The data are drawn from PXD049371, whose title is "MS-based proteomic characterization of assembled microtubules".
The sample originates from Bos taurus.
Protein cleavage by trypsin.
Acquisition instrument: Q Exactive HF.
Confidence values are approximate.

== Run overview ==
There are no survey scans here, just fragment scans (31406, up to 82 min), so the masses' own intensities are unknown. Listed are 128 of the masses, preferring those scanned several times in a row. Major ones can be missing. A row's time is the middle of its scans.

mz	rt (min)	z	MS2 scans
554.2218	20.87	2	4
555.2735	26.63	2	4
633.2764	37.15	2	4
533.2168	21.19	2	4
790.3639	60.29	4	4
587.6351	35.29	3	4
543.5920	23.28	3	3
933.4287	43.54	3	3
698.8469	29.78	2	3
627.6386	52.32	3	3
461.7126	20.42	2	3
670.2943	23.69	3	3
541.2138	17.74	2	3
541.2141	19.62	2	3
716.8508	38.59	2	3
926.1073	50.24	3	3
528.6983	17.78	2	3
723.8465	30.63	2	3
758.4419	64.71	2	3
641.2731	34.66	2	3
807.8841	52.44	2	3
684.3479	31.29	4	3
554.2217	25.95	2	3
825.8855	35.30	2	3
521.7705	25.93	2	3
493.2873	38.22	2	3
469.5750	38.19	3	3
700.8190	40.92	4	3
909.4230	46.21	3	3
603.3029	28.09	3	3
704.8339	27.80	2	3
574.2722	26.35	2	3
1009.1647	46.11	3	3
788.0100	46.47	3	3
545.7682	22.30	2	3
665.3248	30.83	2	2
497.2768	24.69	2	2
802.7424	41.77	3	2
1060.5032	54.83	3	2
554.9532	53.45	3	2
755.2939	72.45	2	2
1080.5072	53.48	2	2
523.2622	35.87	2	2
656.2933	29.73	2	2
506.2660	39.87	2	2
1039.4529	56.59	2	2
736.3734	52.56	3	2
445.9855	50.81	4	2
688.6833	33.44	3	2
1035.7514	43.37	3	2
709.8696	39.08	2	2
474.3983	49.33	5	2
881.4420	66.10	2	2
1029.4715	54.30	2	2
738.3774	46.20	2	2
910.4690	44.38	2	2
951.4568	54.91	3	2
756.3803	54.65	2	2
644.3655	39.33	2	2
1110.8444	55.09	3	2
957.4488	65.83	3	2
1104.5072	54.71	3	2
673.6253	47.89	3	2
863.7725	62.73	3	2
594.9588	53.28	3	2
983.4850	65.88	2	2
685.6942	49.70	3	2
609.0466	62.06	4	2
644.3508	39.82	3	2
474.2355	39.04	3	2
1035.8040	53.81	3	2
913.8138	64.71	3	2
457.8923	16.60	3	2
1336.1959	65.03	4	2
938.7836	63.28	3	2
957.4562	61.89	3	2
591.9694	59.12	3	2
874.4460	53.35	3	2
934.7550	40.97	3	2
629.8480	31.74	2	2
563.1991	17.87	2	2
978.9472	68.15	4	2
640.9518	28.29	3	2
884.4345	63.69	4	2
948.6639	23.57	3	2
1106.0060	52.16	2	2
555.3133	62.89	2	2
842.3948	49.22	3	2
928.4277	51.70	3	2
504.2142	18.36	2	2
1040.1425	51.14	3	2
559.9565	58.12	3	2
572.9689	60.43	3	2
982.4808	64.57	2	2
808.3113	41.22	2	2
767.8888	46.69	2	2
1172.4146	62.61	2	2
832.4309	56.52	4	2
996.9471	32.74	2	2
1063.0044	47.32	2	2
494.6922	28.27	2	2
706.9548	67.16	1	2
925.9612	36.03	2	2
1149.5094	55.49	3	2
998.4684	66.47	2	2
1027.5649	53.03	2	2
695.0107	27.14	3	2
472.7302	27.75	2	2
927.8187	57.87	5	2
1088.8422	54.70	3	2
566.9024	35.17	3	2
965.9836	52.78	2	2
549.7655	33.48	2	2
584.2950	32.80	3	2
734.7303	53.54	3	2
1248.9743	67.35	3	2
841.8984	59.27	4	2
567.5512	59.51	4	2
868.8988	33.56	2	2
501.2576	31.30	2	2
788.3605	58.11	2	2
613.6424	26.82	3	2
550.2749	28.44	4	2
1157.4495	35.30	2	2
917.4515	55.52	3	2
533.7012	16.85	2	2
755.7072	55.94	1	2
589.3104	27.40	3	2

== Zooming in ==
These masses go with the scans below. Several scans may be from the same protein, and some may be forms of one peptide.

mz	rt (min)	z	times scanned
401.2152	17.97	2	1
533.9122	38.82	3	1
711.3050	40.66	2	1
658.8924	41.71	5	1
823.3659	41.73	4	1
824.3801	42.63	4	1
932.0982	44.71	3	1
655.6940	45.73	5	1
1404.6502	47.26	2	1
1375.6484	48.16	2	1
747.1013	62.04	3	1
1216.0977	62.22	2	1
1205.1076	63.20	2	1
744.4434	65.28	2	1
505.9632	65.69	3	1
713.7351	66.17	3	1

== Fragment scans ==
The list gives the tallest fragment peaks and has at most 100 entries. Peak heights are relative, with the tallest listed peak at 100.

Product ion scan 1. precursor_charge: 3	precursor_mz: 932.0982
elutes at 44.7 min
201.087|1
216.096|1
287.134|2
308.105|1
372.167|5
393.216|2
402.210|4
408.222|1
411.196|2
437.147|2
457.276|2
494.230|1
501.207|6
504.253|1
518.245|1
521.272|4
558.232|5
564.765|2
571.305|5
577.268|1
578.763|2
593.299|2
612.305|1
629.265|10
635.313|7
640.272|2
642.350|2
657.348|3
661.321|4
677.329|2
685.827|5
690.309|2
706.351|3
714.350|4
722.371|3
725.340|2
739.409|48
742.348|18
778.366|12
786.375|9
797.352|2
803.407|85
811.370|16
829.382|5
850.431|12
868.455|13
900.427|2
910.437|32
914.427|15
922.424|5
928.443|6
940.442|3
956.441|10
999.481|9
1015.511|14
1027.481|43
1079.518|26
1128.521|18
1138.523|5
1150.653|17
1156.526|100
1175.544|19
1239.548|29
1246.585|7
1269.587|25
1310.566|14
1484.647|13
Possible peptides: none found

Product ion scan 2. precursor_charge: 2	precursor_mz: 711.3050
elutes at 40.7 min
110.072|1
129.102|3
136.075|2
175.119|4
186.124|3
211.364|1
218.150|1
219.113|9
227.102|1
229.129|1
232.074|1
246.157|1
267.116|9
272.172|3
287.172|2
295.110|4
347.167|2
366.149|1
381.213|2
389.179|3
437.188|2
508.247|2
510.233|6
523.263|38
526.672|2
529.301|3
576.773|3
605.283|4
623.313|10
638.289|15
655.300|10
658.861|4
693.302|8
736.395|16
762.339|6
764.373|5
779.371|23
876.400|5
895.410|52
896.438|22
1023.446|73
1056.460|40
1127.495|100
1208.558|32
Possible peptides:
1) YMAC[Carbamidomethyl]C[Carbamidomethyl]LLYRGD: almost certain
Source protein: Tubulin alpha-1B chain (P81947) (or a close relative)
Fragment annotation: 136.075 imm. Y, 267.116 a2, 295.110 b2, 347.167 y3, 366.149 b3, 510.233 y4, 623.313 y5, 736.395 y6, 896.438 y7, 1056.460 y8, 1127.495 y9

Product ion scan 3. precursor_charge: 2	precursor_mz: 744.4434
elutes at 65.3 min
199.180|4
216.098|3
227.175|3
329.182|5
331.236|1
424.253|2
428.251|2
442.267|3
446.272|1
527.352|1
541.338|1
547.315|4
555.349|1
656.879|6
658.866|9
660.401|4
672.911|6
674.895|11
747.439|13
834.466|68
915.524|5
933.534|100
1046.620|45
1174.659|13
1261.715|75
Possible peptides:
1) LISQIVSSITASLR: almost certain
Source protein: Tubulin alpha-1B chain (P81947) (or a close relative)
Fragment annotation: 199.180 a2, 216.098 int SQ, 227.175 b2, 329.182 int ISQ, 424.253 b4-18, 428.251 int SQIV, 442.267 b4, 446.272 y4, 527.352 a5, 547.315 y5, 555.349 b5, 660.401 y6, 747.439 y7, 834.466 y8, 915.524 y9-18, 933.534 y9, 1046.620 y10, 1174.659 y11, 1261.715 y12

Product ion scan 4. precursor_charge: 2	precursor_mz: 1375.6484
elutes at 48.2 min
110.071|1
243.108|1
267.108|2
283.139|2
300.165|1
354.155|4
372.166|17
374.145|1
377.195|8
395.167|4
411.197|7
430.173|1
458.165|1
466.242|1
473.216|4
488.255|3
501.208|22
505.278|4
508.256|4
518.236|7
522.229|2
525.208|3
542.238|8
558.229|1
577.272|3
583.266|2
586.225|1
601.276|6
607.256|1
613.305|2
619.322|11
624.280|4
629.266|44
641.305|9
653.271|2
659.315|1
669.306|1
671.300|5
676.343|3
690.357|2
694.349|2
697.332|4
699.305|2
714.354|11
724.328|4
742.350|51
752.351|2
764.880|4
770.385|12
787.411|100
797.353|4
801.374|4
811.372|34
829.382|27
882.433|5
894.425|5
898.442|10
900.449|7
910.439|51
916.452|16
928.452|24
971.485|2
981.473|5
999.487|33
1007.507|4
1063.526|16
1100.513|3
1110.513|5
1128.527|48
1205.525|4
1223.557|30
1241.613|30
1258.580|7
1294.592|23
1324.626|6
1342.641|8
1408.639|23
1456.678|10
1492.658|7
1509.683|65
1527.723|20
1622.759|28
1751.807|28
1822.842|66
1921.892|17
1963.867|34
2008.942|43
Possible peptides:
1) AYHEQLSVAEITNAC[Carbamidomethyl]FEPANQMVK: almost certain
Source protein: Tubulin alpha-1B chain (P81947) (or a close relative)
Fragment annotation: 110.071 imm. H, 243.108 int NQ, 267.108 int HE, 283.139 int PAN, 354.155 b3-18, 372.166 b3, 395.167 int HEQ, 411.197 int PANQ, 430.173 int YHE, 473.216 a4, 488.255 y4-17, 501.208 b4, 505.278 y4, 542.238 int PANQM, 558.229 int YHEQ, 601.276 a5, 619.322 y5, 629.266 b5, 641.305 int PANQMV, 690.357 y6, 714.354 a6, 742.350 b6, 770.385 y7-17, 787.411 y7, 811.372 b7-18, 829.382 b7, 898.442 y8-18, 900.449 a8, 910.439 b8-18, 916.452 y8, 928.452 b8, 981.473 b9-18, 999.487 b9, 1063.526 y9, 1110.513 b10-18, 1128.527 b10, 1205.525 y10-18, 1223.557 y10, 1241.613 b11, 1258.580 y22^2, 1294.592 y11, 1408.639 y12, 1492.658 y13-17, 1509.683 y13, 1527.723 b14, 1622.759 y14, 1751.807 y15, 1822.842 y16, 1921.892 y17, 1963.867 b17, 2008.942 y18

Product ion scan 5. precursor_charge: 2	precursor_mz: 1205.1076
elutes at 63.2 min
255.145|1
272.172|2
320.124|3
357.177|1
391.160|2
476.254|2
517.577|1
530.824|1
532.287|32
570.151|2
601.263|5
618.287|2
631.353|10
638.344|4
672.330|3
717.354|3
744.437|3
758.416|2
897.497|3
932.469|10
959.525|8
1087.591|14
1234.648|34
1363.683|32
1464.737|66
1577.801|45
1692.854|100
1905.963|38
Possible peptides:
1) FDGALNVDLTEFQTNLVPYPR: almost certain
Source protein: Tubulin alpha-1B chain (P81947) (or a close relative)
Fragment annotation: 255.145 y2-17, 272.172 y2, 320.124 b3, 357.177 int DGAL, 391.160 b4, 532.287 y4, 601.263 b6-17, 618.287 b6, 631.353 y5, 717.354 b7, 744.437 y6, 959.525 y8, 1087.591 y9, 1234.648 y10, 1363.683 y11, 1464.737 y12, 1692.854 y14, 1905.963 y16

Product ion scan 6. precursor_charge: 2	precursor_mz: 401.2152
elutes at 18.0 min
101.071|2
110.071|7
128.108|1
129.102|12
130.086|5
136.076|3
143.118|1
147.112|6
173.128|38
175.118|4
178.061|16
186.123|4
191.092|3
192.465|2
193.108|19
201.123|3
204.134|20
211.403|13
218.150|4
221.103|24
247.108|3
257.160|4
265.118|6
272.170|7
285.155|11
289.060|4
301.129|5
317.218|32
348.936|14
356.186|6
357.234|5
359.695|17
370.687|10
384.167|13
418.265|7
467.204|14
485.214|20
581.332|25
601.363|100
Possible peptides:
1) [Delta:H(2)C(2)]-GHYTIGK: highly likely
Source protein: Tubulin alpha-1B chain (P81947) (or a close relative)
Fragment annotation: 110.071 imm. H, 129.102 y1-18, 130.086 y1-17, 136.076 imm. Y, 147.112 y1, 186.123 y2-18, 193.108 a2, 201.123 y4-17^2, 204.134 y2, 221.103 b2, 247.108 int YT-18, 265.118 int YT, 301.129 int HY, 317.218 y3, 359.695 y6^2, 384.167 b3, 418.265 y4, 467.204 b4-18, 485.214 b4, 581.332 y5

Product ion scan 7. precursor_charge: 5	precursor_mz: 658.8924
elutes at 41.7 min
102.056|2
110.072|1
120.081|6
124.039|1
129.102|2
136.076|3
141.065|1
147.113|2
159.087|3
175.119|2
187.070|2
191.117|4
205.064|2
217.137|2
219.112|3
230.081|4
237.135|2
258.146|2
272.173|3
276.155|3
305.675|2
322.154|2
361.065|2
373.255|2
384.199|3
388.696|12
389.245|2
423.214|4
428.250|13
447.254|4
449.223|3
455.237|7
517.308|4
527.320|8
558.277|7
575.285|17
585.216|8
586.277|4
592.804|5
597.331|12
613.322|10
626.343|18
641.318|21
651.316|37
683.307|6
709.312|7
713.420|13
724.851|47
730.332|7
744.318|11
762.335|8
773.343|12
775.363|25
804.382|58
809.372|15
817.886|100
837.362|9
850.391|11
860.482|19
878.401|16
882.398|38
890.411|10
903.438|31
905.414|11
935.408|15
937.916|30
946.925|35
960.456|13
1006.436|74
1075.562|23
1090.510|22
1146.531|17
Possible peptides:
1) AFVHWYVGEGM[Oxidation]EEGEFC[Carbamidomethyl]EAREDIAALEK at M+2: highly likely
Source protein: a variant or close relative of Tubulin alpha-1B chain (P81947)
Fragment annotation: 102.056 imm. E, 110.072 imm. H, 120.081 imm. F, 129.102 y1-18, 136.076 imm. Y, 147.113 y1, 191.117 a2, 219.112 b2, 258.146 y2-18, 276.155 y2, 389.245 y3, 455.237 b4, 613.322 a5, 641.318 b5, 804.382 b6, 903.438 b7, 960.456 b8, 1146.531 b10

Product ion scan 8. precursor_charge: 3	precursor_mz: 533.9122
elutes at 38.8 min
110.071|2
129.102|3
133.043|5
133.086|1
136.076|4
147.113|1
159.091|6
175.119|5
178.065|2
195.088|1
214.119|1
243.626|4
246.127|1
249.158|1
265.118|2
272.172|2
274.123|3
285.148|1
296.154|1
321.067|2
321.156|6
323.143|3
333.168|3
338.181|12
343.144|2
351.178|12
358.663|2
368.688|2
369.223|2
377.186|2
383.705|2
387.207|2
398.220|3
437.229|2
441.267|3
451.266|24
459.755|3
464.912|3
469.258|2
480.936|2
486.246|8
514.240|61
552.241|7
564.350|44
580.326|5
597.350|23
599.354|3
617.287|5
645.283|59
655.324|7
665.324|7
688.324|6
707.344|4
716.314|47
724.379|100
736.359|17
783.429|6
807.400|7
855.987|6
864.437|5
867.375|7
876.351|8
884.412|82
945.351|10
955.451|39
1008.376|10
Possible peptides:
1) HGK[Formyl]YMAC[Carbamidomethyl]C[Carbamidomethyl]LLYR: highly likely
Source protein: Tubulin alpha-1B chain (P81947) (or a close relative)
Fragment annotation: 110.071 imm. H, 133.043 imm. C(cam), 136.076 imm. Y, 175.119 y1, 195.088 b2, 214.119 int GK[Formyl], 246.127 int C[Carbamidomethyl]L-28, 274.123 int C[Carbamidomethyl]L, 321.067 int C[Carbamidomethyl]C[Carbamidomethyl], 321.156 y2-17, 323.143 b5^2, 333.168 b3-18, 338.181 y2, 351.178 b3, 358.663 b6^2, 387.207 int C[Carbamidomethyl]LL, 451.266 y3, 486.246 a4, 514.240 b4, 564.350 y4, 617.287 a5, 645.283 b5, 688.324 a6, 716.314 b6, 724.379 y5, 867.375 y6-17, 876.351 b7, 884.412 y6, 955.451 y7

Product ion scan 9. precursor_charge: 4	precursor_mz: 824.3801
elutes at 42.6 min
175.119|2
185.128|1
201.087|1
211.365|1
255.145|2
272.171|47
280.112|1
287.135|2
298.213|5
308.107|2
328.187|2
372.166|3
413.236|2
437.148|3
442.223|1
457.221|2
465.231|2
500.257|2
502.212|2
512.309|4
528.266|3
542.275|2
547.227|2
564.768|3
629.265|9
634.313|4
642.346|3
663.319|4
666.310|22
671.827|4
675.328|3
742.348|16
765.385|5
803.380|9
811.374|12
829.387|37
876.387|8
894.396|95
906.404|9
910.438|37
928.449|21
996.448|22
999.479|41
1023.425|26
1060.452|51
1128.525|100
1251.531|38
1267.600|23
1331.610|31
Relative to scan 4, this peptide measures about 544.21 Da heavier. Shared peaks include scan 4's b3, b5, b6, b7, b8, b9 and b10. Moved by the same mass: scan 4's y7 to 1331.610 (y11 here).
Possible peptides:
1) AYHEQLSVAEITNAC[Carbamidomethyl]FEPANQM[Oxidation]VKC[Carbamidomethyl]DPR: highly likely
Source protein: Tubulin alpha-1B chain (P81947) (or a close relative)
Fragment annotation: 175.119 y1, 201.087 int AE, 255.145 y2-17, 272.171 y2, 280.112 int C[Carbamidomethyl]F-28, 287.135 int TNA, 308.107 int C[Carbamidomethyl]F, 372.166 b3, 413.236 int VAEI, 437.148 int C[Carbamidomethyl]FE, 547.227 y4, 564.768 b10^2, 629.265 b5, 634.313 y11-64^2, 663.319 b12-17^2, 666.310 y11^2, 671.827 b12^2, 675.328 y5, 742.348 b6, 811.374 b7-18, 829.387 b7, 910.438 b8-18, 928.449 b8, 999.479 b9, 1128.525 b10, 1331.610 y11

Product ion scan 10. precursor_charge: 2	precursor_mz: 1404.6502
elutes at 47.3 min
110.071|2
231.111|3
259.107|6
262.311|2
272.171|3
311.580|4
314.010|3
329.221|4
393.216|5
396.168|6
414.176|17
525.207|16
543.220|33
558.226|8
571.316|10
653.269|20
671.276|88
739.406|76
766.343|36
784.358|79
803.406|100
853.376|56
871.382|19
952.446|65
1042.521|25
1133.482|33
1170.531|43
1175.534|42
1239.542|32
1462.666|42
Possible peptides:
1) [Acetyl]-AYHEQLSVAEITNAC[Carbamidomethyl]FEPANQM[Oxidation]VK: about even
Source protein: Tubulin alpha-1B chain (P81947) (or a close relative), if the peptide is right
Fragment annotation: 110.071 imm. H, 259.107 b2-18, 393.216 y3, 396.168 b3-18, 414.176 b3, 525.207 b4-18, 543.220 b4, 558.226 int YHEQ, 571.316 y5-64, 653.269 b5-18, 671.276 b5, 739.406 y7-64, 766.343 b6-18, 784.358 b6, 803.406 y7, 853.376 b7-18, 871.382 b7, 952.446 b8-18, 1170.531 b10, 1239.542 y10

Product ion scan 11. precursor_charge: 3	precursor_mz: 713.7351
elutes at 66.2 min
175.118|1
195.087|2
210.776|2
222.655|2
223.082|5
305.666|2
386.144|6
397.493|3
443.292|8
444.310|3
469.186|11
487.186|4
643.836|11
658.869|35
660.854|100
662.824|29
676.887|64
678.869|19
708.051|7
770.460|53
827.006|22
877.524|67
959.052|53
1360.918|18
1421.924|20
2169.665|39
Possible peptides:
1) [Formyl]-GHYTIGKEIIDLVLDRIR: less likely
2) [Formyl]-GHYTIGKELIDLVLDRIR: less likely
The I/L forms fit the peaks equally well.
Source protein: Tubulin alpha-1B chain (P81947) (or a close relative), if the peptide is right
Fragment annotation under the best match: 175.118 y1, 195.087 a2, 222.655 y3^2, 223.082 b2, 386.144 b3, 444.310 y3, 469.186 b4-18, 487.186 b4, 708.051 parent-17^3, 770.460 y13^2, 827.006 y14^2, 877.524 y15^2, 959.052 y16^2

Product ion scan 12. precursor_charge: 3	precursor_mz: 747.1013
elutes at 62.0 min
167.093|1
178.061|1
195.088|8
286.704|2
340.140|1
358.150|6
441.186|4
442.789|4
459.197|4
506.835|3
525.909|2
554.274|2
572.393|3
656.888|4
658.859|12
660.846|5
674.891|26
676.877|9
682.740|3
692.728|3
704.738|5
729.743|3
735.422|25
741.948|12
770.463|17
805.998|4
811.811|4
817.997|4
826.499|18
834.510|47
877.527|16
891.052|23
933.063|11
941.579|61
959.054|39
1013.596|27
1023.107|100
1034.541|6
Possible peptides:
1) GHYTIGKEIIDLVLDRIRK: about even
2) GHYTIGKELIDLVLDRIRK: about even
The I/L forms fit the peaks equally well.
Source protein: Tubulin alpha-1B chain (P81947) (or a close relative)
Fragment annotation under the best match: 167.093 a2, 195.088 b2, 286.704 y4^2, 340.140 b3-18, 358.150 b3, 441.186 b4-18, 459.197 b4, 506.835 y8^2, 554.274 b5-18, 572.393 y4, 741.948 y12^2, 805.998 y13^2, 834.510 y14^2, 891.052 y15^2, 933.063 y16-17^2, 941.579 y16^2, 1023.107 y17^2

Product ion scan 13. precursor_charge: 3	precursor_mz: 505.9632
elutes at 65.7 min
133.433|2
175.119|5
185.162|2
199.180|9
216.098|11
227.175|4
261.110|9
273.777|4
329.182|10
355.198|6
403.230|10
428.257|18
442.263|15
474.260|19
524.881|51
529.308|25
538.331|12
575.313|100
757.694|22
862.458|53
Against scan 3, this peptide measures about 28.00 Da heavier. Shared peaks include scan 3's b2 and b4. Shifted by that mass: scan 3's y4 to 474.260, y5 to 575.313, y8 to 862.458.
Possible peptides:
1) LISQIVSSITAS[Formyl]LR: highly likely
Source protein: Tubulin alpha-1B chain (P81947) (or a close relative)
Fragment annotation: 175.119 y1, 199.180 a2, 216.098 int SQ, 227.175 b2, 329.182 int ISQ, 403.230 y3, 442.263 b4, 474.260 y4, 538.331 b5-17, 575.313 y5, 862.458 y8

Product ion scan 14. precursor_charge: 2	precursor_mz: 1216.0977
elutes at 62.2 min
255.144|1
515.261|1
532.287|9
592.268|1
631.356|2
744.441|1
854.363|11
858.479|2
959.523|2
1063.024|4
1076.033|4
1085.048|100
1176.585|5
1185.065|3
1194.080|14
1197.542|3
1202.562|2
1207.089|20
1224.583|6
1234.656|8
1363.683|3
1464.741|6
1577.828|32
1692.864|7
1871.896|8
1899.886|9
Compared with scan 5, this peptide measures about 21.98 Da heavier. The peaks in common include that scan's y4, y5, y6, y8, y10, y11 and y12.
Possible peptides:
1) FDGALNVDLTEFQTNLVPYPR with a sodium ion in place of a proton (+21.982 Da); the site is not settled: highly likely
Source protein: Tubulin alpha-1B chain (P81947) (or a close relative)
Fragment annotation: 255.144 y2-17, 515.261 y4-17, 532.287 y4, 631.356 y5, 744.441 y6, 854.363 b8, 858.479 y7, 959.523 y8, 1076.033 y19-18^2, 1085.048 y19^2, 1197.542 b11, 1207.089 parent-18^2, 1234.656 y10, 1363.683 y11, 1464.741 y12, 1577.828 y13, 1899.886 b17

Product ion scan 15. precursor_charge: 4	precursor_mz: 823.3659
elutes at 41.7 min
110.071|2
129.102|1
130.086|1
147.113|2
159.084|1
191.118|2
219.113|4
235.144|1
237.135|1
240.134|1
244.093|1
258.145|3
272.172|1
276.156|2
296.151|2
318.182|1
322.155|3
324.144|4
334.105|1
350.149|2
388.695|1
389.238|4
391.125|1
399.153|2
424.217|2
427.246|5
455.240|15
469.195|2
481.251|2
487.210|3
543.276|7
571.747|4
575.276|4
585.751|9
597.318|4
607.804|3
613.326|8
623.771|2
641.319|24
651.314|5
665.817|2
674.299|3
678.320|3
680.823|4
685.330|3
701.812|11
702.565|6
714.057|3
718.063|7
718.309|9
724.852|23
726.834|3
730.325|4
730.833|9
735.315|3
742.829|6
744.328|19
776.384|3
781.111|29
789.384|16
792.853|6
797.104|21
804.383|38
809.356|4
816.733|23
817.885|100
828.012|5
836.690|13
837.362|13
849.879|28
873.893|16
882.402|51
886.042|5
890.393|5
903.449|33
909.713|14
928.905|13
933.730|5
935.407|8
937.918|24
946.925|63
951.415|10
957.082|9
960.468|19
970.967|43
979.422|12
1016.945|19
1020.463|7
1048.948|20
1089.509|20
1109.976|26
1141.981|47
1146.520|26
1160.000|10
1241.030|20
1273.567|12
Possible peptides:
1) AFVHWYVGEGM[Oxidation]EEGEFC[Carbamidomethyl]EAREDIAALEK at M+2: highly likely
Source protein: a variant or close relative of Tubulin alpha-1B chain (P81947)
Fragment annotation: 110.071 imm. H, 129.102 y1-18, 130.086 y1-17, 147.113 y1, 191.118 a2, 219.113 b2, 258.145 y2-18, 276.156 y2, 318.182 b3, 389.238 y3, 427.246 a4, 455.240 b4, 613.326 a5, 641.319 b5, 776.384 y13^2, 804.383 b6, 903.449 b7, 960.468 b8, 1089.509 b9

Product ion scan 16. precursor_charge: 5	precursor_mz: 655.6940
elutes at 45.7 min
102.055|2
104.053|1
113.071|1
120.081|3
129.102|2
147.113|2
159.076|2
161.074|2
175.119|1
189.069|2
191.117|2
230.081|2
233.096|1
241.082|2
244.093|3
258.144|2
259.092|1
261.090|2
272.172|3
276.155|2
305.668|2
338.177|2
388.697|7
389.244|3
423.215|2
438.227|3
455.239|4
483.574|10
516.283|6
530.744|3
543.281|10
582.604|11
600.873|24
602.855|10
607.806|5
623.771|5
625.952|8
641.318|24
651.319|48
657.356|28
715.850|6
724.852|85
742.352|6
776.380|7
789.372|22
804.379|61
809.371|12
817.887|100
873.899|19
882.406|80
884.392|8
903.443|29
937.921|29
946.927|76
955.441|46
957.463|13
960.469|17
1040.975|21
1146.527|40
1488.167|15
Possible peptides:
1) AFVHWYVGEGMEEGEFC[Carbamidomethyl]EAREDIAALEK at M+2: highly likely
Source protein: a variant or close relative of Tubulin alpha-1B chain (P81947)
Fragment annotation: 102.055 imm. E, 104.053 imm. M, 120.081 imm. F, 129.102 y1-18, 147.113 y1, 191.117 a2, 244.093 int GEG, 258.144 y2-18, 276.155 y2, 389.244 y3, 423.215 int VHW, 455.239 b4, 641.318 b5, 776.380 y13^2, 804.379 b6, 903.443 b7, 960.469 b8, 1146.527 b10

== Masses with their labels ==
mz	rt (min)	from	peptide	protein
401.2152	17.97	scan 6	[Delta:H(2)C(2)]-GHYTIGK	Tubulin alpha-1B chain (P81947) (or a close relative)
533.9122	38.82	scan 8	HGK[Formyl]YMAC[Carbamidomethyl]C[Carbamidomethyl]LLYR	Tubulin alpha-1B chain (P81947) (or a close relative)
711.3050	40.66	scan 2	YMAC[Carbamidomethyl]C[Carbamidomethyl]LLYRGD	Tubulin alpha-1B chain (P81947) (or a close relative)
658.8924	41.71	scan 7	AFVHWYVGEGM[Oxidation]EEGEFC[Carbamidomethyl]EAREDIAALEK at M+2	a variant or close relative of Tubulin alpha-1B chain (P81947)
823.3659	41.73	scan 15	AFVHWYVGEGM[Oxidation]EEGEFC[Carbamidomethyl]EAREDIAALEK at M+2	a variant or close relative of Tubulin alpha-1B chain (P81947)
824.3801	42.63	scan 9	AYHEQLSVAEITNAC[Carbamidomethyl]FEPANQM[Oxidation]VKC[Carbamidomethyl]DPR	Tubulin alpha-1B chain (P81947) (or a close relative)
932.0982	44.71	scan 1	no label	-
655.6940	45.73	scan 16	AFVHWYVGEGMEEGEFC[Carbamidomethyl]EAREDIAALEK at M+2	a variant or close relative of Tubulin alpha-1B chain (P81947)
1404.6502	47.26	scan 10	[Acetyl]-AYHEQLSVAEITNAC[Carbamidomethyl]FEPANQM[Oxidation]VK (only a guess)	Tubulin alpha-1B chain (P81947) (or a close relative), if the peptide is right
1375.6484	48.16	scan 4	AYHEQLSVAEITNAC[Carbamidomethyl]FEPANQMVK	Tubulin alpha-1B chain (P81947) (or a close relative)
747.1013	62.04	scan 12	GHYTIGKEIIDLVLDRIRK (I or L uncertain)	Tubulin alpha-1B chain (P81947) (or a close relative)
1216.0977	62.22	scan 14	FDGALNVDLTEFQTNLVPYPR with a sodium ion in place of a proton (+21.982 Da) (unlocalised)	Tubulin alpha-1B chain (P81947) (or a close relative)
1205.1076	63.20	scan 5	FDGALNVDLTEFQTNLVPYPR	Tubulin alpha-1B chain (P81947) (or a close relative)
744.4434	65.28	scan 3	LISQIVSSITASLR	Tubulin alpha-1B chain (P81947) (or a close relative)
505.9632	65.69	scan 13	LISQIVSSITAS[Formyl]LR	Tubulin alpha-1B chain (P81947) (or a close relative)
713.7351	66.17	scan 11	[Formyl]-GHYTIGKEIIDLVLDRIR (only a guess)	Tubulin alpha-1B chain (P81947) (or a close relative), if the peptide is right

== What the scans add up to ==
- Scans 2, 3, 4, 5, 6, 7, 8, 9, 12, 13, 14, 15 and 16: 9 peptides of Tubulin alpha-1B chain (P81947) or of its close relatives. Scans 10 and 11 may belong here too.